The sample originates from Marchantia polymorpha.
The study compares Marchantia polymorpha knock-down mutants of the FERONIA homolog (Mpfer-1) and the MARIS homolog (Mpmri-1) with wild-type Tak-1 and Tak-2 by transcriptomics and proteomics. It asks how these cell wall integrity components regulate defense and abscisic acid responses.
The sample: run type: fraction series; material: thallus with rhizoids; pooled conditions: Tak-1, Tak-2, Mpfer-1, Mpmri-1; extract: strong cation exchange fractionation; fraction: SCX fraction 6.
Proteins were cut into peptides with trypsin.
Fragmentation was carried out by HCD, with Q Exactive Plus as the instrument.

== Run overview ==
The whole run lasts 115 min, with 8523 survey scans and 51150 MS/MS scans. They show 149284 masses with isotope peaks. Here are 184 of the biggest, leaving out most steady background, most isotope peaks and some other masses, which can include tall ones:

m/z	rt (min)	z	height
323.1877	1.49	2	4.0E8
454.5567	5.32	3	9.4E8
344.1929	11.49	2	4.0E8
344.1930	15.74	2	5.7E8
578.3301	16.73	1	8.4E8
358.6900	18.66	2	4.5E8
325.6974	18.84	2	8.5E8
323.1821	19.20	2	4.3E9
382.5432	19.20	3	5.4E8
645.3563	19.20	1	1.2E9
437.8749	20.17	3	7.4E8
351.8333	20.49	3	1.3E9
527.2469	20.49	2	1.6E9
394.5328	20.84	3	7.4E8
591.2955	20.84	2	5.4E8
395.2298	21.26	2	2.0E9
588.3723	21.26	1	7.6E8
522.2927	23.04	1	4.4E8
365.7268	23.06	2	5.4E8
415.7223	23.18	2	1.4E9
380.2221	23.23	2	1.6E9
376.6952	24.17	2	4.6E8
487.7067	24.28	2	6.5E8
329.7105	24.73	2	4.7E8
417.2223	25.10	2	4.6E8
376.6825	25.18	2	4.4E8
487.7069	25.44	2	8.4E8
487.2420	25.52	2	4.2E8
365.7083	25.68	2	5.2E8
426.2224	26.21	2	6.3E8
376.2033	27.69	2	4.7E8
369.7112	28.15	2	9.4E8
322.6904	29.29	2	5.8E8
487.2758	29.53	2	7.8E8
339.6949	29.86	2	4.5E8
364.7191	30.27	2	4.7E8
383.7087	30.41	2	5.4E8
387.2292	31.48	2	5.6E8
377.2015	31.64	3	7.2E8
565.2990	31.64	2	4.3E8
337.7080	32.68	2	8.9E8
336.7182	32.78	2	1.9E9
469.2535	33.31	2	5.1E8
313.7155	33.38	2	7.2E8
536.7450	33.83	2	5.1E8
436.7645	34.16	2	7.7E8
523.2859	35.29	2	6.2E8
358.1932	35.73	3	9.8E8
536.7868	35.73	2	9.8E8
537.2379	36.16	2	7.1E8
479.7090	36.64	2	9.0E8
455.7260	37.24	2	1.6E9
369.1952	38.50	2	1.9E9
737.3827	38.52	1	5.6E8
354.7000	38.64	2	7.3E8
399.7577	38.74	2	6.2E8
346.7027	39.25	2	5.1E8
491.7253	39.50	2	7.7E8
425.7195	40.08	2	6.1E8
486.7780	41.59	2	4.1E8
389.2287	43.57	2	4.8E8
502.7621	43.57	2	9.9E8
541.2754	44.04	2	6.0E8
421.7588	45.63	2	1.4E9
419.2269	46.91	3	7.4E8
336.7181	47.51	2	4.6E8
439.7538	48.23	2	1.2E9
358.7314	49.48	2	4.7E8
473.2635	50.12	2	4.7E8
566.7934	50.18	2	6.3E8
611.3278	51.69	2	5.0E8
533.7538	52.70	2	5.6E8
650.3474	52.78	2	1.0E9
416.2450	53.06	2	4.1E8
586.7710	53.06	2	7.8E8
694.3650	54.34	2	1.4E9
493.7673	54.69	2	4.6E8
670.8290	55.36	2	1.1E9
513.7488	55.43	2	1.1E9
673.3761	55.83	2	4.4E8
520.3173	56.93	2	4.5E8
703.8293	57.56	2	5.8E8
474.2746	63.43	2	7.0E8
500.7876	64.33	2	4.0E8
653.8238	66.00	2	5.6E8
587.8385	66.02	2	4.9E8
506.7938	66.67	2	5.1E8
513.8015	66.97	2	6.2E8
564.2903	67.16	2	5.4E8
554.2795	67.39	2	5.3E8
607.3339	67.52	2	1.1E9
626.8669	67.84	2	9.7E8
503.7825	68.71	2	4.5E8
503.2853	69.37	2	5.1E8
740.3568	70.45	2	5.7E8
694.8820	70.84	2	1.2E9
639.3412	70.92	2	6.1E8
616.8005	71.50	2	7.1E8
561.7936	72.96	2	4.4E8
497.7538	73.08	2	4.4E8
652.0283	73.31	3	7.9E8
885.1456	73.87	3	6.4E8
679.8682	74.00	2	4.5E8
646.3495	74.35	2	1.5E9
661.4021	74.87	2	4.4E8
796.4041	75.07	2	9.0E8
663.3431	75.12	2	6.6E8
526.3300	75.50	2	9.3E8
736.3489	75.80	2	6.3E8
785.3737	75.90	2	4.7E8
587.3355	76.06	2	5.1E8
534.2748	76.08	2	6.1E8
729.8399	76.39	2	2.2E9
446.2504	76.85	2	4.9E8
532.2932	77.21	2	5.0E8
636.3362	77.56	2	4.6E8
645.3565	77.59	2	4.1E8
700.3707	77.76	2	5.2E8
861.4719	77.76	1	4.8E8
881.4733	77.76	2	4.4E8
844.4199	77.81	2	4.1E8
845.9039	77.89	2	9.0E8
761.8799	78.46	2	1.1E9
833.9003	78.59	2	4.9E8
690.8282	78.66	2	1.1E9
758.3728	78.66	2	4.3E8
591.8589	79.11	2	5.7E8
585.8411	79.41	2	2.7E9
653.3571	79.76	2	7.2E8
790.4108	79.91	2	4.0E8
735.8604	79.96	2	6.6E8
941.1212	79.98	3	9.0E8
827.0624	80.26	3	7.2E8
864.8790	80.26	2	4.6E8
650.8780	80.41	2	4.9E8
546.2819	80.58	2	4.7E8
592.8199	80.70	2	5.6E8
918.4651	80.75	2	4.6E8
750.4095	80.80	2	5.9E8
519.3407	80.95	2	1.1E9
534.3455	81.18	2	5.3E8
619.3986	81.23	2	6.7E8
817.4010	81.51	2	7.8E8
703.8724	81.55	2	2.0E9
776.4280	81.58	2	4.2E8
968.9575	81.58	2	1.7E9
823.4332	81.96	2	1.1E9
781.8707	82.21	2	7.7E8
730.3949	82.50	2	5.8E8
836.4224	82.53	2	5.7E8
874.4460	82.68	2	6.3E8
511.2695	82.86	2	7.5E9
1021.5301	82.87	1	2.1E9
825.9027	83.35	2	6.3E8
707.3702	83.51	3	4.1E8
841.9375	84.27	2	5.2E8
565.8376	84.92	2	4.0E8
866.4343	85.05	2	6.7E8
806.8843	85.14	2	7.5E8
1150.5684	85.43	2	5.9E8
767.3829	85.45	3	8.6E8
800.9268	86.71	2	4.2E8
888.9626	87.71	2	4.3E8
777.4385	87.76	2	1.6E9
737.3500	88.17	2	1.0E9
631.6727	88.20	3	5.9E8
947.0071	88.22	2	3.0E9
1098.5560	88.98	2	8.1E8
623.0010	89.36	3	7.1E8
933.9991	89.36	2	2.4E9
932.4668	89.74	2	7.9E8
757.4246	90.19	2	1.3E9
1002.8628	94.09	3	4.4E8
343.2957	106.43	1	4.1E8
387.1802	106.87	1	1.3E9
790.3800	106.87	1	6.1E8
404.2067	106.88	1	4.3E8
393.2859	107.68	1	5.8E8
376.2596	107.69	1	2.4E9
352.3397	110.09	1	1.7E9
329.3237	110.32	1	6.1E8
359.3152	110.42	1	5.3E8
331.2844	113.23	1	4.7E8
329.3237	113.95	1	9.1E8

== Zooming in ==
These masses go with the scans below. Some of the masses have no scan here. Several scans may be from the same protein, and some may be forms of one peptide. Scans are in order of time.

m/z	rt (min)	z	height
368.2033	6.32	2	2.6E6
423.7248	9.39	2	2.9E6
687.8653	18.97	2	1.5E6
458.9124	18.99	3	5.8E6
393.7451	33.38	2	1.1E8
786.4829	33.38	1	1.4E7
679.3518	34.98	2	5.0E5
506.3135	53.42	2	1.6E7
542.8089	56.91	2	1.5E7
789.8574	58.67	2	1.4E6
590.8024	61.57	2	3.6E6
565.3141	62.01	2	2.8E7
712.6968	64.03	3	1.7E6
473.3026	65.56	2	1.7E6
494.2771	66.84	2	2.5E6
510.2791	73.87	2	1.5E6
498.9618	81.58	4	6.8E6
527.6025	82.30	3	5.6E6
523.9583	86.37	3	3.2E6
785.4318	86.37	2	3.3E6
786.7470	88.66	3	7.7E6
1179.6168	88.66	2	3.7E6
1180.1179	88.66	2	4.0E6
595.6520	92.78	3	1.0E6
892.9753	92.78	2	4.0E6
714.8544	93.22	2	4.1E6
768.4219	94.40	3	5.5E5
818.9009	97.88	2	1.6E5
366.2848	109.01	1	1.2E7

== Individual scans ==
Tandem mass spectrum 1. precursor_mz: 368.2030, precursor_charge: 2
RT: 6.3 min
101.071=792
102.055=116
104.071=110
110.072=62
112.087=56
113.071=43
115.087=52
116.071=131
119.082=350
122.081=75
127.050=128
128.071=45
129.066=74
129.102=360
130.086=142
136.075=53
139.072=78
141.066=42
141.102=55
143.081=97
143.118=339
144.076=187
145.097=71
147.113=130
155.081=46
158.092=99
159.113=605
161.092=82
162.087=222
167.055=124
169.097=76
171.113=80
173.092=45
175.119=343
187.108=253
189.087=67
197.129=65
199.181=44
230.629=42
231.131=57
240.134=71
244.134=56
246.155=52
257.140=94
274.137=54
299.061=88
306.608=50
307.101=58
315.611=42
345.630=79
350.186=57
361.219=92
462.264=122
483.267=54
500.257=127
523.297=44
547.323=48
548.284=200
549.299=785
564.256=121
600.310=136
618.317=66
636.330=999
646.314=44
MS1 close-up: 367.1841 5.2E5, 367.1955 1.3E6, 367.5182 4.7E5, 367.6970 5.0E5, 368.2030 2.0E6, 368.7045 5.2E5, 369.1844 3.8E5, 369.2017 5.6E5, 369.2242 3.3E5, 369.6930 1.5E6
Putative peptide: VSSTSVR (high, 98%)
Protein: Auxin transport protein BIG (AXG93_4324s1370, A0A176VZX8)
Identified fragments:
| m/z | ion |
|---|---|
| 112.087 | imm. R-NH3 |
| 158.092 | y(1)-NH3 |
| 159.113 | a(2) |
| 169.097 | b(2)-H2O |
| 175.119 | y(1) |
| 187.108 | b(2) |
| 274.137 | b(3) |
| 361.219 | y(3) |
| 462.264 | y(4) |
| 549.299 | y(5) |
| 618.317 | y(6)-H2O |
| 636.330 | y(6) |

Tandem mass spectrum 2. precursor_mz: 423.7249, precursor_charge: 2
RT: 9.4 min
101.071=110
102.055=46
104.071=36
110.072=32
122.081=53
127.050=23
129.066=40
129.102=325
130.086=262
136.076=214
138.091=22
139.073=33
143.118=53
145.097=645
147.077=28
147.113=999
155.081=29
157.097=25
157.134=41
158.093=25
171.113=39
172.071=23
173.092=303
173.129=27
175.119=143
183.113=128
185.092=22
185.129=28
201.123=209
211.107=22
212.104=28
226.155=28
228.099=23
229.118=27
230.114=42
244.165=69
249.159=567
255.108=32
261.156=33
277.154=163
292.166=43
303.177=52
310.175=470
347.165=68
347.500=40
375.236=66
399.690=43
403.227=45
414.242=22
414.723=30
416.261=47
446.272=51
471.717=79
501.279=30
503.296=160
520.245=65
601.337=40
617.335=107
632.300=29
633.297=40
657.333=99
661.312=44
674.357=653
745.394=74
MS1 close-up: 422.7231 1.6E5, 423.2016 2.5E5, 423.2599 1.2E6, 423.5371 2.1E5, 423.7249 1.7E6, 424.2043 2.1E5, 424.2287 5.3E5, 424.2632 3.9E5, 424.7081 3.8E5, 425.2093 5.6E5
Putative peptide: TAGNGASLR (high, 99%)
Protein: Auxin transport protein BIG (AXG93_4324s1370, A0A176VZX8)
Identified fragments:
| m/z | ion |
|---|---|
| 145.097 | a(2) |
| 155.081 | b(2)-H2O |
| 158.093 | y(1)-NH3 |
| 173.092 | b(2) |
| 175.119 | y(1) |
| 212.104 | b(3)-H2O |
| 230.114 | b(3) |
| 375.236 | y(3) |
| 414.723 | precursor-H2O++ |
| 446.272 | y(4) |
| 503.296 | y(5) |
| 617.335 | y(6) |
| 657.333 | y(7)-NH3 |
| 674.357 | y(7) |
| 745.394 | y(8) |

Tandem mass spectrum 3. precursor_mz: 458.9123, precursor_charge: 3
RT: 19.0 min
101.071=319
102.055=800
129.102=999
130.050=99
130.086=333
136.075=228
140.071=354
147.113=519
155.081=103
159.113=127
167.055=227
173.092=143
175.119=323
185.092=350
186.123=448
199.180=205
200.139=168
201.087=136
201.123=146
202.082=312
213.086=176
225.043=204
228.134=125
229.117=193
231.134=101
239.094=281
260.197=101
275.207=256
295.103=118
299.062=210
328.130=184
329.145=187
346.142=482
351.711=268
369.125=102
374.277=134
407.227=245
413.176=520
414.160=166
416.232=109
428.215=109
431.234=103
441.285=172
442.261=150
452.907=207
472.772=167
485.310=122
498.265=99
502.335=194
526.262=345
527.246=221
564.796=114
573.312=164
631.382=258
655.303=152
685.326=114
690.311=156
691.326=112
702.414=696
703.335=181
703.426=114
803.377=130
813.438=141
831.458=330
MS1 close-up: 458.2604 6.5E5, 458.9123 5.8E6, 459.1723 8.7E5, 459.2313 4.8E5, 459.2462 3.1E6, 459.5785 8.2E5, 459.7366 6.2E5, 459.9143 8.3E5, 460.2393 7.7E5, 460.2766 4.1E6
Putative peptide: QTSNLEAEQVKK (high, 99%)
Protein: Auxin transport protein BIG (AXG93_4324s1370, A0A176VZX8)
Identified fragments:
| m/z | ion |
|---|---|
| 101.071 | a(1) |
| 102.055 | imm. E |
| 129.102 | y(1)-H2O |
| 130.086 | y(1)-NH3 |
| 147.113 | y(1) |
| 173.092 | int. EA-CO |
| 200.139 | int. NL-CO |
| 201.087 | int. EA |
| 202.082 | int. SN |
| 213.086 | b(2)-NH3 |
| 228.134 | int. NL |
| 275.207 | y(2) |
| 329.145 | int. AEQ |
| 351.711 | y(6)++ |
| 374.277 | y(3) |
| 407.227 | y(7)-H2O++ |
| 413.176 | b(4)-H2O |
| 414.160 | b(4)-NH3 |
| 416.232 | y(7)++ |
| 428.215 | int. NLEA |
| 452.907 | precursor-H2O+++ |
| 472.772 | y(8)++ |
| 485.310 | y(4)-NH3 |
| 502.335 | y(4) |
| 526.262 | b(5)-H2O |
| 527.246 | b(5)-NH3 |
| 564.796 | y(10)-NH3++ |
| 573.312 | y(10)++ |
| 631.382 | y(5) |
| 655.303 | b(6)-H2O |
| 702.414 | y(6) |
| 813.438 | y(7)-H2O |
| 831.458 | y(7) |

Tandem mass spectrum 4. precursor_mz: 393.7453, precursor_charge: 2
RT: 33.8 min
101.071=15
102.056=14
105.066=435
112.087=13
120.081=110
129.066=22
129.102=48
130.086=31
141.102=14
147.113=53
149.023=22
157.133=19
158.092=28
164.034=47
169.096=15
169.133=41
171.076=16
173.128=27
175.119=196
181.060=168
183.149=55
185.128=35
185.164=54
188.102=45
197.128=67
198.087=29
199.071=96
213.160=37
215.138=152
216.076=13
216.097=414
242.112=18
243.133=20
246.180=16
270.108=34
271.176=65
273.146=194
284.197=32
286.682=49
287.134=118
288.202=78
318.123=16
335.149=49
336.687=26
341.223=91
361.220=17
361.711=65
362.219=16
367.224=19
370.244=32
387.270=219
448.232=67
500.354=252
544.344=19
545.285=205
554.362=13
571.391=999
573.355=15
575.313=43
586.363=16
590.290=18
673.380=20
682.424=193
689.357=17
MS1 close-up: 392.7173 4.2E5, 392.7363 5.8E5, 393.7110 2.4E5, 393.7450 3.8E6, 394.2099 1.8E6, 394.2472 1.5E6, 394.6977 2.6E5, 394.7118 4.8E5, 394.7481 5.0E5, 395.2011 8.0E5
Putative peptide: SQAIVLR (fairly high, 90%)
Protein: Dolichyl-diphosphooligosaccharide--protein glycosyltransferase subunit 1 (AXG93_4476s1080, A0A176W6K3)
Identified fragments:
| m/z | ion |
|---|---|
| 101.071 | imm. Q |
| 112.087 | imm. R-NH3 |
| 157.133 | int. AI-CO |
| 158.092 | y(1)-NH3 |
| 175.119 | y(1) |
| 185.128 | int. AI |
| 185.164 | int. IV-CO |
| 188.102 | a(2) |
| 198.087 | b(2)-H2O |
| 199.071 | b(2)-NH3 |
| 213.160 | int. IV |
| 216.097 | b(2) |
| 270.108 | b(3)-NH3 |
| 271.176 | y(2)-NH3 |
| 284.197 | int. AIV |
| 287.134 | b(3) |
| 288.202 | y(2) |
| 370.244 | y(3)-NH3 |
| 387.270 | y(3) |
| 500.354 | y(4) |
| 554.362 | y(5)-NH3 |
| 571.391 | y(5) |
| 682.424 | y(6)-NH3 |

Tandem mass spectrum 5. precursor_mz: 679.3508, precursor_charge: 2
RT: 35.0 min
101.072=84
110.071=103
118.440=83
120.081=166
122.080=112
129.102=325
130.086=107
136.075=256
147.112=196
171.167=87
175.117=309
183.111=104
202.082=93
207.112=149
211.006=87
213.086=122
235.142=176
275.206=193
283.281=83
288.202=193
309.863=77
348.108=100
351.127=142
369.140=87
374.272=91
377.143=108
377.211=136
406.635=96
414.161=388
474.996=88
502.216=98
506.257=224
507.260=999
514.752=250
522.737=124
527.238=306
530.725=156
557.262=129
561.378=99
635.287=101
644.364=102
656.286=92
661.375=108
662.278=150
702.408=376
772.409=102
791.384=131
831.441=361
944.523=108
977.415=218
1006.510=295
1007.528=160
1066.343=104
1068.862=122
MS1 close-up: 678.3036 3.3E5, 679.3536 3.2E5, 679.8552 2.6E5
Relative to scan 3, this peptide measures about 17.03 Da lighter. Shared peaks include that scan's y(1), y(2), y(3), y(6) and y(7).
Putative peptide: (pyro)-QTSNLEAEQVKK (high, 99%)
Protein: Auxin transport protein BIG (AXG93_4324s1370, A0A176VZX8)
Identified fragments:
| m/z | ion |
|---|---|
| 101.072 | imm. Q |
| 129.102 | y(1)-H2O |
| 130.086 | y(1)-NH3 |
| 147.112 | y(1) |
| 213.086 | b(2) |
| 275.206 | y(2) |
| 374.272 | y(3) |
| 414.161 | b(4) |
| 527.238 | b(5) |
| 656.286 | b(6) |
| 702.408 | y(6) |
| 831.441 | y(7) |
| 944.523 | y(8) |

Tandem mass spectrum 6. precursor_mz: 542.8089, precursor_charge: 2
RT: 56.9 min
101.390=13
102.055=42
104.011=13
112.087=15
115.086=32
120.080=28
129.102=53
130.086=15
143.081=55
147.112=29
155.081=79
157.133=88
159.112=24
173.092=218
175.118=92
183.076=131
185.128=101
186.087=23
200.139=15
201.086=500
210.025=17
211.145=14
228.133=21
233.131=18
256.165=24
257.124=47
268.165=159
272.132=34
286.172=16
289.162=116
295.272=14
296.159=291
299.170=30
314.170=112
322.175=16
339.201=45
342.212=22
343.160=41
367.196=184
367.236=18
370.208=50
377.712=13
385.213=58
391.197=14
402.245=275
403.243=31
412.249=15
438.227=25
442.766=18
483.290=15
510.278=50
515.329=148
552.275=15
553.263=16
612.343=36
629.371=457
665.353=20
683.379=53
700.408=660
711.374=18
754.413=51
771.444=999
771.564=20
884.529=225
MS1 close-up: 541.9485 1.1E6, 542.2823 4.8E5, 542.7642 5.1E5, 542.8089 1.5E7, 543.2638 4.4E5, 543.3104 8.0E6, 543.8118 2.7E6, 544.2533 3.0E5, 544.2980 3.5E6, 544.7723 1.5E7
Putative peptide: EAIAANIINR (high, 99%)
Protein: serine--tRNA ligase (AXG93_4620s1380, A0A176VWY7)
Identified fragments:
| m/z | ion |
|---|---|
| 102.055 | a(1) |
| 112.087 | imm. R-NH3 |
| 115.086 | int. AA-CO |
| 143.081 | int. AA |
| 157.133 | int. AI-CO |
| 173.092 | a(2) |
| 175.118 | y(1) |
| 183.076 | b(2)-H2O |
| 185.128 | int. AI |
| 186.087 | int. AN |
| 200.139 | int. NI-CO |
| 201.086 | b(2) |
| 228.133 | int. NI |
| 256.165 | int. AIA |
| 257.124 | int. AAN |
| 272.132 | y(2)-NH3 |
| 286.172 | a(3) |
| 289.162 | y(2) |
| 296.159 | b(3)-H2O |
| 299.170 | int. ANI |
| 314.170 | b(3) |
| 367.196 | b(4)-H2O |
| 370.208 | int. IAAN |
| 377.712 | y(7)-NH3++ |
| 402.245 | y(3) |
| 442.766 | y(8)++ |
| 515.329 | y(4) |
| 552.275 | b(6)-H2O |
| 553.263 | b(6)-NH3 |
| 612.343 | y(5)-NH3 |
| 629.371 | y(5) |
| 665.353 | b(7)-H2O |
| 700.408 | y(6) |
| 754.413 | y(7)-NH3 |
| 771.444 | y(7) |
| 884.529 | y(8) |

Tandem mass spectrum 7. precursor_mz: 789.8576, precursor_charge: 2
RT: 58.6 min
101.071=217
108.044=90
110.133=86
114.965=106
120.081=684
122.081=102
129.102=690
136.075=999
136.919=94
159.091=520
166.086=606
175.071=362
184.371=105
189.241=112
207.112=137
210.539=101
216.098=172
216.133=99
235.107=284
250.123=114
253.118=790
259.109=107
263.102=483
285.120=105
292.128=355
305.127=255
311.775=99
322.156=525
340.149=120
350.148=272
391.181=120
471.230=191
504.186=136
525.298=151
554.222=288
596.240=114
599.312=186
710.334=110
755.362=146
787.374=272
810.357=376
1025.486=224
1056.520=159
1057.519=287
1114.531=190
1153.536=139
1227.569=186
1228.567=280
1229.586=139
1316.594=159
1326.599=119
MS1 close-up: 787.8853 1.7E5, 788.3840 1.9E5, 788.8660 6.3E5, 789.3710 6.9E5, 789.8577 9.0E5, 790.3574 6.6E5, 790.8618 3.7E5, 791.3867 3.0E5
Putative peptide: FDYQSKPSASGASSF (high, 99%)
Protein: Dolichyl-diphosphooligosaccharide--protein glycosyltransferase subunit 1 (AXG93_4476s1080, A0A176W6K3)
Identified fragments:
| m/z | ion |
|---|---|
| 101.071 | imm. Q |
| 120.081 | imm. F |
| 136.075 | imm. Y |
| 166.086 | y(1) |
| 175.071 | int. SS |
| 216.098 | int. QS |
| 216.133 | int. SK |
| 235.107 | a(2) |
| 253.118 | y(2) |
| 263.102 | b(2) |
| 292.128 | int. YQ |
| 340.149 | y(3) |
| 554.222 | b(4) |
| 810.357 | y(9) |
| 1025.486 | y(11) |
| 1153.536 | y(12) |
| 1316.594 | y(13) |
| 1326.599 | b(13) |

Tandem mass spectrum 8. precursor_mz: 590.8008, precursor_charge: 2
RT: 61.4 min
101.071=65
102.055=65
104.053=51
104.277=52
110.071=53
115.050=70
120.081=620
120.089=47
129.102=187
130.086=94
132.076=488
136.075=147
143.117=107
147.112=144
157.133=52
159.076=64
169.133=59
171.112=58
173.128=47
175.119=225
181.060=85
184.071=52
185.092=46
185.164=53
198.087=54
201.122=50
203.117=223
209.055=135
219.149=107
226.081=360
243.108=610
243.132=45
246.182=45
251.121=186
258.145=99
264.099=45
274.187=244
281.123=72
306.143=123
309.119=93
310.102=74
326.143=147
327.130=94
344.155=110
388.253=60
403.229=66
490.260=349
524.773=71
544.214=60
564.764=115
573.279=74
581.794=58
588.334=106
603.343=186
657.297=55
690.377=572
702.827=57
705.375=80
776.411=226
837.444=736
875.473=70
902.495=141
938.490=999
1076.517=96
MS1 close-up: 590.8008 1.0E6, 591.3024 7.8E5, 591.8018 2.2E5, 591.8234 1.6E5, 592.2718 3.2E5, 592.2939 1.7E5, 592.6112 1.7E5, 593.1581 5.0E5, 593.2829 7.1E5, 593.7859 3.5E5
Putative peptide: NQTFSLSEVR (high, 99%)
Protein: Auxin transport protein BIG (AXG93_4324s1370, A0A176VZX8)
Identified fragments:
| m/z | ion |
|---|---|
| 101.071 | imm. Q |
| 102.055 | imm. E |
| 120.081 | imm. F |
| 173.128 | int. SL-CO |
| 175.119 | y(1) |
| 201.122 | int. SL |
| 226.081 | b(2)-NH3 |
| 243.108 | b(2) |
| 274.187 | y(2) |
| 326.143 | b(3)-H2O |
| 327.130 | b(3)-NH3 |
| 344.155 | b(3) |
| 403.229 | y(3) |
| 490.260 | y(4) |
| 524.773 | y(9)-H2O++ |
| 581.794 | precursor-H2O++ |
| 603.343 | y(5) |
| 690.377 | y(6) |
| 837.444 | y(7) |
| 938.490 | y(8) |

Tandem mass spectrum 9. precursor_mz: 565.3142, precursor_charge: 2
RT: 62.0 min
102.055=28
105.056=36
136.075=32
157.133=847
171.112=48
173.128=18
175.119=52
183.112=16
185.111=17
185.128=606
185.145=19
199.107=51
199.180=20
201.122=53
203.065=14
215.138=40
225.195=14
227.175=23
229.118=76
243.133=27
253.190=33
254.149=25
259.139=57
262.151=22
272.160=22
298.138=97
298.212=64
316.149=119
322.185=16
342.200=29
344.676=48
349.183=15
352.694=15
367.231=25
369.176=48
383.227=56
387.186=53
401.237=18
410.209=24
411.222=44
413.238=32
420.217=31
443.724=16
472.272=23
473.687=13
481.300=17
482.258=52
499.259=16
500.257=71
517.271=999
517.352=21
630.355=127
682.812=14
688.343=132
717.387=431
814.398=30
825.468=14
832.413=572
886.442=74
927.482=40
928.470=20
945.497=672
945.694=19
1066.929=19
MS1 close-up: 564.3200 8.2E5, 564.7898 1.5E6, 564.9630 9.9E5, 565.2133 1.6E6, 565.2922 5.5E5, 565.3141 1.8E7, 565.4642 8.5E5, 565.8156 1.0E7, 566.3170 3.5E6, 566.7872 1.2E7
Putative peptide: AILDSLPASSR (high, 99%)
Protein: Dolichyl-diphosphooligosaccharide--protein glycosyltransferase subunit 1 (AXG93_4476s1080, A0A176W6K3)
Identified fragments:
| m/z | ion |
|---|---|
| 157.133 | a(2) |
| 173.128 | int. SL-CO |
| 175.119 | y(1) |
| 183.112 | int. SL-H2O |
| 185.128 | b(2) |
| 199.180 | int. IL-CO |
| 201.122 | int. SL |
| 203.065 | int. DS |
| 227.175 | int. IL |
| 229.118 | int. LD |
| 259.139 | y(5)++ |
| 262.151 | y(2) |
| 298.138 | int. LDS-H2O |
| 298.212 | b(3) |
| 316.149 | int. LDS |
| 342.200 | int. ILD |
| 349.183 | y(3) |
| 413.238 | b(4) |
| 420.217 | y(4) |
| 482.258 | b(5)-H2O |
| 499.259 | y(5)-H2O |
| 517.271 | y(5) |
| 630.355 | y(6) |
| 717.387 | y(7) |
| 814.398 | y(8)-H2O |
| 832.413 | y(8) |
| 927.482 | y(9)-H2O |
| 928.470 | y(9)-NH3 |
| 945.497 | y(9) |

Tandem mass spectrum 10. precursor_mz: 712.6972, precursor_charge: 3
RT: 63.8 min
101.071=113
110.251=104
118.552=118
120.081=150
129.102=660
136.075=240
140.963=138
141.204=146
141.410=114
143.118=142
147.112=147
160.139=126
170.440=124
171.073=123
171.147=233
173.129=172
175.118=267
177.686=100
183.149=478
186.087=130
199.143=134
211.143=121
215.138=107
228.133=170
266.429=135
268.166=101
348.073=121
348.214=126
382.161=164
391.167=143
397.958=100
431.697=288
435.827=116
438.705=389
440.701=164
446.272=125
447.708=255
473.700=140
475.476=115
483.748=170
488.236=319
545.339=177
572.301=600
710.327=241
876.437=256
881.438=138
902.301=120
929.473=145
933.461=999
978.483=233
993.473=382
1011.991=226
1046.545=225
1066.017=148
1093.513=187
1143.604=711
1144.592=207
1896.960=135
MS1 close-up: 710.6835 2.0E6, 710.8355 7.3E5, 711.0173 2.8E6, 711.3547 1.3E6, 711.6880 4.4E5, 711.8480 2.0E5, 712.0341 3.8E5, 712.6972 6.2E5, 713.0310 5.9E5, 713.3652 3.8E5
Putative peptide: IPNM(ox)THPSVPIGSEDVATVR (high, 99%)
Protein: serine--tRNA ligase (AXG93_4620s1380, A0A176VWY7)
Identified fragments:
| m/z | ion |
|---|---|
| 175.118 | y(1) |
| 183.149 | a(2) |
| 211.143 | b(2) |
| 268.166 | int. PIG |
| 438.705 | b(8)-H2O++ |
| 446.272 | y(4) |
| 447.708 | b(8)++ |
| 488.236 | b(9)-H2O++ |
| 545.339 | y(5) |
| 572.301 | y(11)++ |
| 710.327 | b(6) |
| 876.437 | y(8) |
| 933.461 | y(9) |
| 993.473 | b(9) |
| 1011.991 | y(19)++ |
| 1046.545 | y(10) |
| 1143.604 | y(11) |

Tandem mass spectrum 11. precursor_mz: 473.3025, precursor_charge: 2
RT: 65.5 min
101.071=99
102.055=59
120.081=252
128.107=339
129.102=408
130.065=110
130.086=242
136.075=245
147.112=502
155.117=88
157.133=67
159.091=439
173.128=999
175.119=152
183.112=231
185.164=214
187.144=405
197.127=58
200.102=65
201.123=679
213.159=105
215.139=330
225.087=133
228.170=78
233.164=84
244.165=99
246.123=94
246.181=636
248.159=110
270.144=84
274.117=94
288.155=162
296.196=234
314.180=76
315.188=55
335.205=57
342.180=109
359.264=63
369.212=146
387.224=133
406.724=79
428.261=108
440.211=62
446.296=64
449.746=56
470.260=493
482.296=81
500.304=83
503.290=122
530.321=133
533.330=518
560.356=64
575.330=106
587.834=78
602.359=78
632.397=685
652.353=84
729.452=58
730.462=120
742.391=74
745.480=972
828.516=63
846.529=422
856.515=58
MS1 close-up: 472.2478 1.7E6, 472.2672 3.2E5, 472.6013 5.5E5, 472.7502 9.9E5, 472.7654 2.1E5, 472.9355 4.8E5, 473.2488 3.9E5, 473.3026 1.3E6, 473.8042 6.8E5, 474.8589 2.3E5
Putative peptide: VTLVSSIVK (high, 99%)
Protein: Auxin transport protein BIG (AXG93_4324s1370, A0A176VZX8)
Identified fragments:
| m/z | ion |
|---|---|
| 129.102 | y(1)-H2O |
| 130.086 | y(1)-NH3 |
| 147.112 | y(1) |
| 173.128 | a(2) |
| 183.112 | b(2)-H2O |
| 185.164 | int. LV-CO |
| 201.123 | b(2) |
| 213.159 | int. LV |
| 215.139 | y(4)-NH3++ |
| 228.170 | y(2)-H2O |
| 246.181 | y(2) |
| 270.144 | int. SSI-H2O |
| 288.155 | int. SSI |
| 296.196 | b(3)-H2O |
| 359.264 | y(3) |
| 387.224 | int. LVSS |
| 446.296 | y(4) |
| 482.296 | b(5)-H2O |
| 500.304 | b(5) |
| 533.330 | y(5) |
| 632.397 | y(6) |
| 745.480 | y(7) |
| 828.516 | y(8)-H2O |
| 846.529 | y(8) |

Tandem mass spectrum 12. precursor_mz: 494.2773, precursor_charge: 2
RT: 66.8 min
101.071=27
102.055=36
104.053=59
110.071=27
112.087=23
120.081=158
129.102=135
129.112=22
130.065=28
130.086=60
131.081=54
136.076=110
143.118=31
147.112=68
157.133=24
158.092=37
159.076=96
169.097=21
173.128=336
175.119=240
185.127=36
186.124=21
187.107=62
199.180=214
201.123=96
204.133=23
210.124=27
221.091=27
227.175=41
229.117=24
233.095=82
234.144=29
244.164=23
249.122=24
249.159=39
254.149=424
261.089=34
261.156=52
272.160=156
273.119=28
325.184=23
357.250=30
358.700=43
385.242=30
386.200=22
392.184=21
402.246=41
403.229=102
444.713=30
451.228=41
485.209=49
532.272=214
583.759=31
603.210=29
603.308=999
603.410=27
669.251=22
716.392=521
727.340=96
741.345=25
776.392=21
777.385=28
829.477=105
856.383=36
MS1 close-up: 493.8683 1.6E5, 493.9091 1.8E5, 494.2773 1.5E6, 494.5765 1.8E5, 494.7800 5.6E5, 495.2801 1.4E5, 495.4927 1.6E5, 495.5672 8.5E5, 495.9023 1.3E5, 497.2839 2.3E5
Putative peptide: ASLIAEIDR (high, 99%)
Protein: Translation initiation factor eIF2B subunit delta (AXG93_4486s1080, A0A176W8Z4)
Identified fragments:
| m/z | ion |
|---|---|
| 102.055 | imm. E |
| 112.087 | imm. R-NH3 |
| 129.112 | imm. R |
| 131.081 | a(2) |
| 157.133 | int. IA-CO |
| 158.092 | y(1)-NH3 |
| 159.076 | b(2) |
| 173.128 | int. SL-CO |
| 175.119 | y(1) |
| 185.127 | int. IA |
| 199.180 | int. LI-CO |
| 201.123 | int. SL |
| 227.175 | int. LI |
| 229.117 | int. ID |
| 244.164 | a(3) |
| 254.149 | b(3)-H2O |
| 272.160 | b(3) |
| 273.119 | y(2)-NH3 |
| 357.250 | a(4) |
| 358.700 | y(6)++ |
| 385.242 | b(4) |
| 386.200 | y(3)-NH3 |
| 403.229 | y(3) |
| 532.272 | y(4) |
| 603.308 | y(5) |
| 716.392 | y(6) |
| 829.477 | y(7) |

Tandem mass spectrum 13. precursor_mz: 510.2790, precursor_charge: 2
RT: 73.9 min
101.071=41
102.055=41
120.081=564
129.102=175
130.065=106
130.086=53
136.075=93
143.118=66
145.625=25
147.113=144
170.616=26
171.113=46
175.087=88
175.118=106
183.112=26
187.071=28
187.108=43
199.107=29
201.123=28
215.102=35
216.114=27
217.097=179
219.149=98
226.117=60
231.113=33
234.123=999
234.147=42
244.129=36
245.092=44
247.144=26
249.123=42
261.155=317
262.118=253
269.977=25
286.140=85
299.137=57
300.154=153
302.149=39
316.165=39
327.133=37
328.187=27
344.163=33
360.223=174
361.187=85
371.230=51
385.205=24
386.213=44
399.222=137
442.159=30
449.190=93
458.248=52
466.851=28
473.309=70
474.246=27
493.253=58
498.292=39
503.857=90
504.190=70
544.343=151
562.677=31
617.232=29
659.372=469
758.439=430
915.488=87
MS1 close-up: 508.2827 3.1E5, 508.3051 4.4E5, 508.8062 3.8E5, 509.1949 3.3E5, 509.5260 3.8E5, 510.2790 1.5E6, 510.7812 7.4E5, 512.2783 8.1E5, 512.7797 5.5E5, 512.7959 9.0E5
Putative peptide: NFVDALVNK (high, 99%)
Protein: Auxin transport protein BIG (AXG93_4324s1370, A0A176VZX8)
Identified fragments:
| m/z | ion |
|---|---|
| 120.081 | imm. F |
| 129.102 | y(1)-H2O |
| 130.086 | y(1)-NH3 |
| 147.113 | y(1) |
| 187.071 | int. DA |
| 187.108 | int. VD-CO |
| 215.102 | int. VD |
| 219.149 | int. FV-CO |
| 234.123 | a(2) |
| 244.129 | y(2)-NH3 |
| 245.092 | b(2)-NH3 |
| 247.144 | int. FV |
| 261.155 | y(2) |
| 262.118 | b(2) |
| 286.140 | int. VDA |
| 300.154 | int. DAL |
| 344.163 | b(3)-NH3 |
| 360.223 | y(3) |
| 361.187 | b(3) |
| 399.222 | int. VDAL |
| 473.309 | y(4) |
| 544.343 | y(5) |
| 659.372 | y(6) |
| 758.439 | y(7) |

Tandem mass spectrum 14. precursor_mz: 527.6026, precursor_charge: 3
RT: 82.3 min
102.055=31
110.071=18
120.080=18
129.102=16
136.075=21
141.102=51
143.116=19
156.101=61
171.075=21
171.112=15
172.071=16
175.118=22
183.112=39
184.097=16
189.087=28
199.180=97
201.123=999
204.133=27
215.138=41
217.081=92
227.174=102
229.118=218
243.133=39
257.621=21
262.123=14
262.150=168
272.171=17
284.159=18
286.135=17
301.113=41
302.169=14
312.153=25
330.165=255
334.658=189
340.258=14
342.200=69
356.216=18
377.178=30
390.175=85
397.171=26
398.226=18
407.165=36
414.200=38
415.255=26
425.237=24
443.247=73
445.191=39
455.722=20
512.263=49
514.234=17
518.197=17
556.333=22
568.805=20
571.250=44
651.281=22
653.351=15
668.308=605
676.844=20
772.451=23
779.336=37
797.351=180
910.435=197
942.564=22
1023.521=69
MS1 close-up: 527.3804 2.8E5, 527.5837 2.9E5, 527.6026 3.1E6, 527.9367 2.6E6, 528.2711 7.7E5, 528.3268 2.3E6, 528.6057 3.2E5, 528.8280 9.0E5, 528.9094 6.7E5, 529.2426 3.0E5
Putative peptide: DITDLLLEPGHDSR (high, 99%)
Protein: Auxin transport protein BIG (AXG93_4324s1370, A0A176VZX8)
Identified fragments:
| m/z | ion |
|---|---|
| 102.055 | imm. E |
| 110.071 | imm. H |
| 175.118 | y(1) |
| 189.087 | int. TD-CO |
| 199.180 | int. LL-CO |
| 201.123 | a(2) |
| 215.138 | int. IT |
| 217.081 | int. TD |
| 227.174 | int. LL |
| 229.118 | b(2) |
| 243.133 | int. LE |
| 257.621 | y(4)++ |
| 262.150 | y(2) |
| 286.135 | y(5)++ |
| 302.169 | a(3) |
| 312.153 | b(3)-H2O |
| 330.165 | b(3) |
| 334.658 | y(6)++ |
| 340.258 | int. LLL |
| 342.200 | int. DLL |
| 356.216 | int. LLE |
| 377.178 | y(3) |
| 390.175 | y(7)-H2O++ |
| 407.165 | int. PGHD |
| 443.247 | int. ITDL |
| 445.191 | b(4) |
| 455.722 | y(8)++ |
| 512.263 | y(9)++ |
| 514.234 | y(4) |
| 568.805 | y(10)++ |
| 651.281 | y(6)-NH3 |
| 653.351 | b(6)-H2O |
| 668.308 | y(6) |
| 676.844 | y(12)++ |
| 779.336 | y(7)-H2O |
| 797.351 | y(7) |
| 910.435 | y(8) |
| 1023.521 | y(9) |

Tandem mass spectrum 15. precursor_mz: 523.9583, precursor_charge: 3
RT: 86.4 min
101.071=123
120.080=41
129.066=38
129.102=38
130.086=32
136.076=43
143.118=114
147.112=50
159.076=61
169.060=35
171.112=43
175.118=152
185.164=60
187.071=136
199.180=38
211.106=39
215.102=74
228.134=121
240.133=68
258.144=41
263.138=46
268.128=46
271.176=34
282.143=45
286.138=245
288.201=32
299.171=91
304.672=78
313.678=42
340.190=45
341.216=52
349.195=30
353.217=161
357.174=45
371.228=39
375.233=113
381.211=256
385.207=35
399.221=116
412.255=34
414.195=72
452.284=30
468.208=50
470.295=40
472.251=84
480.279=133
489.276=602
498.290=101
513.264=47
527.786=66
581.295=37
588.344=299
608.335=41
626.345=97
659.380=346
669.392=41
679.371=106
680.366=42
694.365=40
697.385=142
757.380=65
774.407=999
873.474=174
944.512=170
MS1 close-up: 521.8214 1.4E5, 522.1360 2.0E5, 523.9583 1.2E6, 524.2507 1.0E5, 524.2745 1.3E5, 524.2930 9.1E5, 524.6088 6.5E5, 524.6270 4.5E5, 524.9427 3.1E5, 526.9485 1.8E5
Putative peptide: EGVIVQAVDAVNSIR (high, 99%)
Protein: Auxin transport protein BIG (AXG93_4324s1370, A0A176VZX8)
Identified fragments:
| m/z | ion |
|---|---|
| 101.071 | imm. Q |
| 143.118 | int. AV-CO |
| 159.076 | a(2) |
| 169.060 | b(2)-H2O |
| 171.112 | int. AV |
| 175.118 | y(1) |
| 187.071 | b(2) |
| 215.102 | int. VD |
| 228.134 | int. VQ |
| 258.144 | a(3) |
| 268.128 | b(3)-H2O |
| 271.176 | y(2)-NH3 |
| 286.138 | b(3) |
| 288.201 | y(2) |
| 299.171 | int. VQA |
| 341.216 | int. IVQ |
| 357.174 | int. AVDA |
| 371.228 | a(4) |
| 375.233 | y(3) |
| 381.211 | b(4)-H2O |
| 385.207 | int. VDAV |
| 399.221 | b(4) |
| 412.255 | int. IVQA |
| 414.195 | int. QAVD |
| 470.295 | a(5) |
| 472.251 | y(4)-NH3 |
| 480.279 | b(5)-H2O |
| 489.276 | y(4) |
| 498.290 | b(5) |
| 527.786 | y(10)-H2O++ |
| 588.344 | y(5) |
| 608.335 | b(6)-H2O |
| 626.345 | b(6) |
| 659.380 | y(6) |
| 669.392 | a(7) |
| 679.371 | b(7)-H2O |
| 697.385 | b(7) |
| 757.380 | y(7)-NH3 |
| 774.407 | y(7) |
| 873.474 | y(8) |
| 944.512 | y(9) |

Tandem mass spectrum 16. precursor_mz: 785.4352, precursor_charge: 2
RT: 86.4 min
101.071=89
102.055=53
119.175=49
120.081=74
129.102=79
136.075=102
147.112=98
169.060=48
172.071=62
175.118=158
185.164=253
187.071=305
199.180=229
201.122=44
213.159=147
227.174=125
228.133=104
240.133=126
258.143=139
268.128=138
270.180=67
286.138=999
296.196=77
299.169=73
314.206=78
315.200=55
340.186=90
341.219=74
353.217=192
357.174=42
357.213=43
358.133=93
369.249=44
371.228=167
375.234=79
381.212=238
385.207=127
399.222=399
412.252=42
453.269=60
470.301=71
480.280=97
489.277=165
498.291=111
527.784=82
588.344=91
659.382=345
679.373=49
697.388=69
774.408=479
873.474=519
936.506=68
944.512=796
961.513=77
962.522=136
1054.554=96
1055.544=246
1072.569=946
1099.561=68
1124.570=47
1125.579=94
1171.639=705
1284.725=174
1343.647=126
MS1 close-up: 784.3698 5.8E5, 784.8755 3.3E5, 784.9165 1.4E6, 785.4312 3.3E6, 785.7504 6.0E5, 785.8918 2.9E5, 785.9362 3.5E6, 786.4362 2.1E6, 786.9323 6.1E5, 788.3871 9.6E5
The same neutral mass as scan 15, in a different charge state and at about the same time. Shared peaks include scan 15's y(1), y(3), y(4), y(5), y(6), y(7), y(8) and y(9).
Putative peptide: EGVIVQAVDAVNSIR (high, 99%)
Protein: Auxin transport protein BIG (AXG93_4324s1370, A0A176VZX8)
Identified fragments:
| m/z | ion |
|---|---|
| 101.071 | imm. Q |
| 102.055 | a(1) |
| 169.060 | b(2)-H2O |
| 175.118 | y(1) |
| 185.164 | int. VI-CO |
| 187.071 | b(2) |
| 201.122 | int. SI |
| 213.159 | int. VI |
| 228.133 | int. VQ |
| 258.143 | a(3) |
| 268.128 | b(3)-H2O |
| 270.180 | int. GVI |
| 286.138 | b(3) |
| 299.169 | int. VQA |
| 341.219 | int. IVQ |
| 357.174 | int. AVDA |
| 369.249 | int. GVIV |
| 371.228 | a(4) |
| 375.234 | y(3) |
| 381.212 | b(4)-H2O |
| 385.207 | int. VDAV |
| 399.222 | b(4) |
| 412.252 | int. IVQA |
| 480.280 | b(5)-H2O |
| 489.277 | y(4) |
| 498.291 | b(5) |
| 527.784 | y(10)-H2O++ |
| 588.344 | y(5) |
| 659.382 | y(6) |
| 679.373 | b(7)-H2O |
| 697.388 | b(7) |
| 774.408 | y(7) |
| 873.474 | y(8) |
| 944.512 | y(9) |
| 1054.554 | y(10)-H2O |
| 1055.544 | y(10)-NH3 |
| 1072.569 | y(10) |
| 1171.639 | y(11) |
| 1284.725 | y(12) |

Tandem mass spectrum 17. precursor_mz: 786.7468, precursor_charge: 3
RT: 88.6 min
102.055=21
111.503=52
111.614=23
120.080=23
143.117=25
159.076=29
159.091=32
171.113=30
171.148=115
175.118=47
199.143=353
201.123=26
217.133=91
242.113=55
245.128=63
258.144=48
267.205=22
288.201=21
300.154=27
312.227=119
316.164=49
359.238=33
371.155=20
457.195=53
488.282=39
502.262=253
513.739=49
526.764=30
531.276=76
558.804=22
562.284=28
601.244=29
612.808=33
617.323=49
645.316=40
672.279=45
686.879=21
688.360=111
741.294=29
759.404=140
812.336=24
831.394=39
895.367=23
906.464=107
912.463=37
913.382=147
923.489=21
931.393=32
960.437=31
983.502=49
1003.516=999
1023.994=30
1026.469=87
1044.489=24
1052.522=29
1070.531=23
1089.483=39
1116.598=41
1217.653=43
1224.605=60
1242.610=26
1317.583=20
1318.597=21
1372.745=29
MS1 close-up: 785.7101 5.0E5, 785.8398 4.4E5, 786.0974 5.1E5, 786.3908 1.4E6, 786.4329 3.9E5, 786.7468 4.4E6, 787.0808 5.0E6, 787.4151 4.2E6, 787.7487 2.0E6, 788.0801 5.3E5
Putative peptide: VVLPEGSTEASATLPFAAEEALR (high, 99%)
Protein: Dolichyl-diphosphooligosaccharide--protein glycosyltransferase subunit 1 (AXG93_4476s1080, A0A176W6K3)
Identified fragments:
| m/z | ion |
|---|---|
| 102.055 | imm. E |
| 120.080 | imm. F |
| 159.076 | int. AS |
| 171.148 | a(2) |
| 175.118 | y(1) |
| 199.143 | b(2) |
| 217.133 | int. PF-CO |
| 245.128 | int. PF |
| 288.201 | y(2) |
| 312.227 | b(3) |
| 316.164 | int. PFA |
| 359.238 | y(3) |
| 371.155 | int. PEGS |
| 488.282 | y(4) |
| 502.262 | y(9)++ |
| 558.804 | y(10)++ |
| 601.244 | int. PEGSTE |
| 617.323 | y(5) |
| 688.360 | y(6) |
| 906.464 | y(8) |
| 912.463 | b(9) |
| 983.502 | b(10) |
| 1003.516 | y(9) |
| 1023.994 | y(20)++ |
| 1052.522 | b(11)-H2O |
| 1070.531 | b(11) |
| 1116.598 | y(10) |
| 1217.653 | y(11) |
| 1224.605 | b(13)-H2O |
| 1242.610 | b(13) |

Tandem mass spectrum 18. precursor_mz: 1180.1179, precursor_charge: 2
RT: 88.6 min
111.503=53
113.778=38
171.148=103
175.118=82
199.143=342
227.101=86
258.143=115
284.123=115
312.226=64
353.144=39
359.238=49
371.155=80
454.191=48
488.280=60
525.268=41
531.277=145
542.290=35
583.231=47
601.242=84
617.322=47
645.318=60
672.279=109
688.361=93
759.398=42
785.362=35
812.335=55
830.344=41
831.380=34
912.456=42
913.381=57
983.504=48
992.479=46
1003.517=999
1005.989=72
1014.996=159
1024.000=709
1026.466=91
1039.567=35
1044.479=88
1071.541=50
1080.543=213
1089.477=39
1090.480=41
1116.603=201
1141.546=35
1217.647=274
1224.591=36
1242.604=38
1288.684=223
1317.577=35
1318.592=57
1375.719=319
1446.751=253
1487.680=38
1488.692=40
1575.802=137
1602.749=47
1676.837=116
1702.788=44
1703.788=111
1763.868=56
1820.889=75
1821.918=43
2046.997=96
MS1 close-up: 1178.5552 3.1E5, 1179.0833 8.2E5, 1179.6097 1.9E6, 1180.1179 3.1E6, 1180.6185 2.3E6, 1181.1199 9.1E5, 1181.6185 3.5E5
Putative peptide: VVLPEGSTEASATLPFAAEEALR at M+1 (high, 99%)
Protein: Dolichyl-diphosphooligosaccharide--protein glycosyltransferase subunit 1 (AXG93_4476s1080, A0A176W6K3)
Identified fragments:
| m/z | ion |
|---|---|
| 171.148 | a(2) |
| 175.118 | y(1) |
| 199.143 | b(2) |
| 227.101 | int. PE |
| 284.123 | int. PEG |
| 312.226 | b(3) |
| 359.238 | y(3) |
| 371.155 | int. PEGS |
| 488.280 | y(4) |
| 601.242 | int. PEGSTE |
| 617.322 | y(5) |
| 688.361 | y(6) |
| 759.398 | y(7) |
| 912.456 | b(9) |
| 983.504 | b(10) |
| 1003.517 | y(9) |
| 1014.996 | y(20)-H2O++ |
| 1024.000 | y(20)++ |
| 1071.541 | y(21)-H2O++ |
| 1080.543 | y(21)++ |
| 1116.603 | y(10) |
| 1217.647 | y(11) |
| 1224.591 | b(13)-H2O |
| 1242.604 | b(13) |
| 1288.684 | y(12) |
| 1375.719 | y(13) |
| 1446.751 | y(14) |
| 1575.802 | y(15) |
| 1676.837 | y(16) |
| 1763.868 | y(17) |
| 1820.889 | y(18) |
| 2046.997 | y(20) |

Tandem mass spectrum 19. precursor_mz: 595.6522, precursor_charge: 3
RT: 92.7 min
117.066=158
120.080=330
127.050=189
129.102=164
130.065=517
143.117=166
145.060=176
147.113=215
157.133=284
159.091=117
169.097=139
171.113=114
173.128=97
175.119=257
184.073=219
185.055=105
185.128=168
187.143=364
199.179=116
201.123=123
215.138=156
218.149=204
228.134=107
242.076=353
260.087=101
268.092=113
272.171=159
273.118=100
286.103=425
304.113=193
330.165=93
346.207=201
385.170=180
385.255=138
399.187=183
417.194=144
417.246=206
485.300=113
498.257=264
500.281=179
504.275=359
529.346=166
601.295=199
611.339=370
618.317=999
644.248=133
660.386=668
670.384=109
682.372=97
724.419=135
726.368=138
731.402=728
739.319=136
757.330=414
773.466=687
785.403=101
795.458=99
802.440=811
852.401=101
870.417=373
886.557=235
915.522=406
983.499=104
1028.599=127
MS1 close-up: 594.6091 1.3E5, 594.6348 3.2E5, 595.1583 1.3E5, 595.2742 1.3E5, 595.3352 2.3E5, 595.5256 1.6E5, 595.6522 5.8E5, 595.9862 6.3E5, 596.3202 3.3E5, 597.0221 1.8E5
Putative peptide: GSDPASELLLALNSAQAK (high, 99%)
Protein: Dolichyl-diphosphooligosaccharide--protein glycosyltransferase subunit 1 (AXG93_4476s1080, A0A176W6K3)
Identified fragments:
| m/z | ion |
|---|---|
| 117.066 | a(2) |
| 127.050 | b(2)-H2O |
| 129.102 | y(1)-H2O |
| 145.060 | b(2) |
| 147.113 | y(1) |
| 157.133 | int. LA-CO |
| 169.097 | int. PA |
| 185.128 | int. LA |
| 201.123 | y(2)-NH3 |
| 218.149 | y(2) |
| 228.134 | int. LN |
| 242.076 | b(3)-H2O |
| 260.087 | b(3) |
| 273.118 | int. NSA |
| 330.165 | int. SEL |
| 346.207 | y(3) |
| 385.170 | int. PASE |
| 417.246 | y(4) |
| 498.257 | int. PASEL |
| 504.275 | y(5) |
| 601.295 | y(6)-NH3 |
| 611.339 | int. PASELL |
| 618.317 | y(6) |
| 644.248 | b(7) |
| 670.384 | y(13)-H2O++ |
| 731.402 | y(7) |
| 739.319 | b(8)-H2O |
| 757.330 | b(8) |
| 802.440 | y(8) |
| 852.401 | b(9)-H2O |
| 870.417 | b(9) |
| 915.522 | y(9) |
| 983.499 | b(10) |
| 1028.599 | y(10) |

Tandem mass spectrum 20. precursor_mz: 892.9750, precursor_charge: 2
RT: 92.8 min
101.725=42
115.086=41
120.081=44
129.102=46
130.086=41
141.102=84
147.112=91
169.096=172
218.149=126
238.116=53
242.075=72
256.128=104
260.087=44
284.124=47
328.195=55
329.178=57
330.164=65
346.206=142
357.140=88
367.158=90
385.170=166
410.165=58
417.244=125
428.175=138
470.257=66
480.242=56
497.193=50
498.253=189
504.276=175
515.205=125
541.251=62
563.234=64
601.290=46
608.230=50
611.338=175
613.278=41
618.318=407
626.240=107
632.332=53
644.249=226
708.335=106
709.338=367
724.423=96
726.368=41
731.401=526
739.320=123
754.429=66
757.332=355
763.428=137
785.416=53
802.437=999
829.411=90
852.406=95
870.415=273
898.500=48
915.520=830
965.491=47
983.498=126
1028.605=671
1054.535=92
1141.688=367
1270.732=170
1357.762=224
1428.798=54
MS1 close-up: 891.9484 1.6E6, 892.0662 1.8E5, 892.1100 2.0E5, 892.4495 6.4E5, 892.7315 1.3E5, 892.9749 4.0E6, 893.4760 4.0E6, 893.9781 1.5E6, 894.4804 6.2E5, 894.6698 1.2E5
Same neutral mass as scan 19, at another charge and at about the same time. Shared peaks include that scan's y(3), y(4), y(5), y(6), y(7), y(8), y(9) and y(10).
Putative peptide: GSDPASELLLALNSAQAK (high, 99%)
Protein: Dolichyl-diphosphooligosaccharide--protein glycosyltransferase subunit 1 (AXG93_4476s1080, A0A176W6K3)
Identified fragments:
| m/z | ion |
|---|---|
| 129.102 | y(1)-H2O |
| 130.086 | y(1)-NH3 |
| 141.102 | int. PA-CO |
| 147.112 | y(1) |
| 169.096 | int. PA |
| 218.149 | y(2) |
| 238.116 | int. PAS-H2O |
| 242.075 | b(3)-H2O |
| 256.128 | int. PAS |
| 260.087 | b(3) |
| 284.124 | int. DPA |
| 328.195 | y(3)-H2O |
| 329.178 | y(3)-NH3 |
| 330.164 | int. SEL |
| 346.206 | y(3) |
| 357.140 | b(4) |
| 385.170 | int. PASE |
| 410.165 | b(5)-H2O |
| 417.244 | y(4) |
| 428.175 | b(5) |
| 497.193 | b(6)-H2O |
| 498.253 | int. PASEL |
| 504.276 | y(5) |
| 515.205 | b(6) |
| 601.290 | y(6)-NH3 |
| 611.338 | int. PASELL |
| 618.318 | y(6) |
| 626.240 | b(7)-H2O |
| 644.249 | b(7) |
| 731.401 | y(7) |
| 739.320 | b(8)-H2O |
| 754.429 | y(15)-H2O++ |
| 757.332 | b(8) |
| 763.428 | y(15)++ |
| 785.416 | y(8)-NH3 |
| 802.437 | y(8) |
| 852.406 | b(9)-H2O |
| 870.415 | b(9) |
| 898.500 | y(9)-NH3 |
| 915.520 | y(9) |
| 965.491 | b(10)-H2O |
| 983.498 | b(10) |
| 1028.605 | y(10) |
| 1054.535 | b(11) |
| 1141.688 | y(11) |
| 1270.732 | y(12) |
| 1357.762 | y(13) |
| 1428.798 | y(14) |

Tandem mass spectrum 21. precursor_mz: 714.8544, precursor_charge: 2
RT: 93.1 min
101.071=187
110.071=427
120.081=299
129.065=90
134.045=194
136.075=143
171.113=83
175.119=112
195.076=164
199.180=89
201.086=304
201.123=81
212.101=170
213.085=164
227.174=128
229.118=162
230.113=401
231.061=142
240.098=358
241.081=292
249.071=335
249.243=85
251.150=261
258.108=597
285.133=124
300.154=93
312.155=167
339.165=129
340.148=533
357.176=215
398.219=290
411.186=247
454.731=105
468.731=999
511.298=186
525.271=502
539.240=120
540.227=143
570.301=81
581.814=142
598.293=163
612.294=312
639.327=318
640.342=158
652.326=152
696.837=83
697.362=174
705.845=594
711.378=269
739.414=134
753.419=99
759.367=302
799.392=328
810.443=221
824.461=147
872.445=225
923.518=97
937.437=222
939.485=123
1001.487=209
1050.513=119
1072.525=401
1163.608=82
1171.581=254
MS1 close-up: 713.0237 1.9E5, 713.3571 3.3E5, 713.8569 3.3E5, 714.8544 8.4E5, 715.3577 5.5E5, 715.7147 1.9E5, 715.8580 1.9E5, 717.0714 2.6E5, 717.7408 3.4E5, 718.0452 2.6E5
Putative peptide: QEVAELFHLLDD (high, 99%)
Protein: Dolichyl-diphosphooligosaccharide--protein glycosyltransferase subunit 1 (AXG93_4476s1080, A0A176W6K3)
Identified fragments:
| m/z | ion |
|---|---|
| 101.071 | a(1) |
| 110.071 | imm. H |
| 120.081 | imm. F |
| 134.045 | y(1) |
| 171.113 | int. VA |
| 199.180 | int. LL-CO |
| 201.086 | int. AE |
| 201.123 | int. EV-CO |
| 227.174 | int. LL |
| 229.118 | int. EV |
| 230.113 | a(2) |
| 231.061 | y(2)-H2O |
| 240.098 | b(2)-H2O |
| 241.081 | b(2)-NH3 |
| 249.071 | y(2) |
| 251.150 | int. HL |
| 258.108 | b(2) |
| 285.133 | int. FH |
| 300.154 | int. EVA |
| 339.165 | b(3)-H2O |
| 340.148 | b(3)-NH3 |
| 357.176 | b(3) |
| 398.219 | int. LFH |
| 411.186 | b(4)-NH3 |
| 468.731 | b(8)-H2O++ |
| 511.298 | int. LFHL |
| 525.271 | b(9)-H2O++ |
| 539.240 | b(5)-H2O |
| 540.227 | b(5)-NH3 |
| 581.814 | b(10)-H2O++ |
| 612.294 | y(5) |
| 639.327 | b(11)-H2O++ |
| 652.326 | b(6)-H2O |
| 705.845 | precursor-H2O++ |
| 759.367 | y(6) |
| 799.392 | b(7)-H2O |
| 872.445 | y(7) |
| 937.437 | b(8)-NH3 |
| 1001.487 | y(8) |
| 1050.513 | b(9)-NH3 |
| 1072.525 | y(9) |
| 1163.608 | b(10)-NH3 |
| 1171.581 | y(10) |

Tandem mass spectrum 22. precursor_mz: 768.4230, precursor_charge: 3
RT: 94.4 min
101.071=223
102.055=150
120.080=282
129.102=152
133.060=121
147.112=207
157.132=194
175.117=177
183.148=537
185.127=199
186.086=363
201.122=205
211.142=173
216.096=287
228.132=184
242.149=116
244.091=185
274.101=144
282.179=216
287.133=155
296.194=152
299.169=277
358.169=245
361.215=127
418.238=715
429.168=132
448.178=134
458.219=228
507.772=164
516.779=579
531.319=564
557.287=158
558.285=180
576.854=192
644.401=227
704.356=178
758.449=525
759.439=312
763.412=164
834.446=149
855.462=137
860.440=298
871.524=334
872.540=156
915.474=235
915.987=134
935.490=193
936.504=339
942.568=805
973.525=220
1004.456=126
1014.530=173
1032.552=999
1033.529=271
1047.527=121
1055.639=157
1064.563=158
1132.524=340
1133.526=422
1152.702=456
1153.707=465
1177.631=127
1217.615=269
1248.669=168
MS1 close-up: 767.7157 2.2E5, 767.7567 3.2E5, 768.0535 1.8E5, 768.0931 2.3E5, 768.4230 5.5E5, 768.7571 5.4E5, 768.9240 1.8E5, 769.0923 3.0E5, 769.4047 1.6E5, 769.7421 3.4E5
Putative peptide: VTIFDVGQLIGQPTATTVTVDK (fairly high, 90%)
Protein: Auxin transport protein BIG (AXG93_4324s1370, A0A176VZX8)
Identified fragments:
| m/z | ion |
|---|---|
| 101.071 | imm. Q |
| 120.080 | imm. F |
| 129.102 | y(1)-H2O |
| 147.112 | y(1) |
| 201.122 | b(2) |
| 296.194 | b(3)-H2O |
| 299.169 | int. GQL |
| 507.772 | y(10)-H2O++ |
| 516.779 | y(10)++ |
| 558.285 | b(5)-H2O |
| 763.412 | y(7) |
| 834.446 | y(8) |
| 855.462 | y(17)-H2O++ |
| 860.440 | b(8) |
| 935.490 | y(9) |
| 973.525 | b(9) |
| 1014.530 | y(10)-H2O |
| 1032.552 | y(10) |
| 1217.615 | y(12) |

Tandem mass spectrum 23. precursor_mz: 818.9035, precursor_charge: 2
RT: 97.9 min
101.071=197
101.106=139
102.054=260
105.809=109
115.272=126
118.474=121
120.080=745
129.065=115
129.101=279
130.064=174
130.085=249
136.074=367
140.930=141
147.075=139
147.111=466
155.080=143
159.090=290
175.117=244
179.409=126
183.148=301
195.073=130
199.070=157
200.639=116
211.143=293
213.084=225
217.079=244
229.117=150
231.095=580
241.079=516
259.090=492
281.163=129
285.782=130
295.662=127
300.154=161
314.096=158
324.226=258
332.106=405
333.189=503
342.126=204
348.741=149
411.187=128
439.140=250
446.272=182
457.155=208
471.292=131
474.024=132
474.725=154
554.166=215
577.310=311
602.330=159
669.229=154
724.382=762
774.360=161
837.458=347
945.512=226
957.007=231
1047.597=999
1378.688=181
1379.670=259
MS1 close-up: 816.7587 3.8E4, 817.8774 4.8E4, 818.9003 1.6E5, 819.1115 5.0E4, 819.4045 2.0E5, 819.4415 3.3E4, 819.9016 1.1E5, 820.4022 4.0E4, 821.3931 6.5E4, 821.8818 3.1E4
Putative peptide: EETDDPLIFMLWK (high, 99%)
Protein: Auxin transport protein BIG (AXG93_4324s1370, A0A176VZX8)
Identified fragments:
| m/z | ion |
|---|---|
| 101.106 | imm. K |
| 102.054 | a(1) |
| 120.080 | imm. F |
| 129.101 | y(1)-H2O |
| 130.085 | y(1)-NH3 |
| 147.111 | y(1) |
| 159.090 | imm. W |
| 183.148 | int. PL-CO |
| 199.070 | int. TD-H2O |
| 211.143 | int. PL |
| 213.084 | int. DP |
| 217.079 | int. TD |
| 231.095 | a(2) |
| 241.079 | b(2)-H2O |
| 259.090 | b(2) |
| 314.096 | int. TDD-H2O |
| 324.226 | int. PLI |
| 332.106 | int. TDD |
| 333.189 | y(2) |
| 342.126 | b(3)-H2O |
| 446.272 | y(3) |
| 457.155 | b(4)-H2O |
| 471.292 | int. PLIF |
| 577.310 | y(4) |
| 602.330 | int. PLIFM |
| 669.229 | b(6)-H2O |
| 724.382 | y(5) |
| 837.458 | y(6) |
| 1047.597 | y(8) |
| 1378.688 | y(11) |

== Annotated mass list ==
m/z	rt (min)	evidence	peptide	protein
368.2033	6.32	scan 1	VSSTSVR	Auxin transport protein BIG (A0A176VZX8)
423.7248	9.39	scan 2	TAGNGASLR	Auxin transport protein BIG (A0A176VZX8)
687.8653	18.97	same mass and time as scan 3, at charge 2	QTSNLEAEQVKK	Auxin transport protein BIG (A0A176VZX8)
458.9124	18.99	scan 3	QTSNLEAEQVKK	Auxin transport protein BIG (A0A176VZX8)
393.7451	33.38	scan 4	SQAIVLR	Dolichyl-diphosphooligosaccharide--protein glycosyltransferase subunit 1 (A0A176W6K3)
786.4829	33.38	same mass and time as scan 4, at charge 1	SQAIVLR	Dolichyl-diphosphooligosaccharide--protein glycosyltransferase subunit 1 (A0A176W6K3)
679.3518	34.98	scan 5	(pyro)-QTSNLEAEQVKK	Auxin transport protein BIG (A0A176VZX8)
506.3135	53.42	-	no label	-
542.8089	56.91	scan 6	EAIAANIINR	serine--tRNA ligase (A0A176VWY7)
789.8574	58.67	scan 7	FDYQSKPSASGASSF	Dolichyl-diphosphooligosaccharide--protein glycosyltransferase subunit 1 (A0A176W6K3)
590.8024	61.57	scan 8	NQTFSLSEVR	Auxin transport protein BIG (A0A176VZX8)
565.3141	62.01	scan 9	AILDSLPASSR	Dolichyl-diphosphooligosaccharide--protein glycosyltransferase subunit 1 (A0A176W6K3)
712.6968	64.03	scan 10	IPNM(ox)THPSVPIGSEDVATVR	serine--tRNA ligase (A0A176VWY7)
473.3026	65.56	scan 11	VTLVSSIVK	Auxin transport protein BIG (A0A176VZX8)
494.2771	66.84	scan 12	ASLIAEIDR	Translation initiation factor eIF2B subunit delta (A0A176W8Z4)
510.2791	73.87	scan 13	NFVDALVNK	Auxin transport protein BIG (A0A176VZX8)
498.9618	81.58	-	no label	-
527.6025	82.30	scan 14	DITDLLLEPGHDSR	Auxin transport protein BIG (A0A176VZX8)
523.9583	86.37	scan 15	EGVIVQAVDAVNSIR	Auxin transport protein BIG (A0A176VZX8)
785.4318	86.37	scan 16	EGVIVQAVDAVNSIR	Auxin transport protein BIG (A0A176VZX8)
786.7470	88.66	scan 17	VVLPEGSTEASATLPFAAEEALR	Dolichyl-diphosphooligosaccharide--protein glycosyltransferase subunit 1 (A0A176W6K3)
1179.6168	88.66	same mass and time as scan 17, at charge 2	VVLPEGSTEASATLPFAAEEALR	Dolichyl-diphosphooligosaccharide--protein glycosyltransferase subunit 1 (A0A176W6K3)
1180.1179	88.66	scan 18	VVLPEGSTEASATLPFAAEEALR at M+1	Dolichyl-diphosphooligosaccharide--protein glycosyltransferase subunit 1 (A0A176W6K3)
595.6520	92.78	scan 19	GSDPASELLLALNSAQAK	Dolichyl-diphosphooligosaccharide--protein glycosyltransferase subunit 1 (A0A176W6K3)
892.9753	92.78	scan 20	GSDPASELLLALNSAQAK	Dolichyl-diphosphooligosaccharide--protein glycosyltransferase subunit 1 (A0A176W6K3)
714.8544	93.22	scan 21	QEVAELFHLLDD	Dolichyl-diphosphooligosaccharide--protein glycosyltransferase subunit 1 (A0A176W6K3)
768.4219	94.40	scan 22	VTIFDVGQLIGQPTATTVTVDK	Auxin transport protein BIG (A0A176VZX8)
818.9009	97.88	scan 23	EETDDPLIFMLWK	Auxin transport protein BIG (A0A176VZX8)
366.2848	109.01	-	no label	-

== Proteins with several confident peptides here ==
- Scans 1, 2, 3, 5, 8, 11, 13, 14, 15, 16, 22 and 23: 10 peptides of Auxin transport protein BIG (AXG93_4324s1370, A0A176VZX8). These scans cover residues 268-276, 429-435, 441-450, 685-706, 1136-1149, 1282-1296, 1864-1885, 2140-2148 and 2197-2208 of its 5254 residues.
- Scans 4, 7, 9, 17, 18, 19, 20 and 21: 6 peptides of Dolichyl-diphosphooligosaccharide--protein glycosyltransferase subunit 1 (AXG93_4476s1080, A0A176W6K3). These scans cover residues 58-75, 93-99, 265-279, 374-396, 537-547 and 604-615 of its 615 residues.
- Scans 6 and 10: 2 peptides of serine--tRNA ligase (AXG93_4620s1380, A0A176VWY7). These scans cover residues 143-152 and 233-252 of its 567 residues.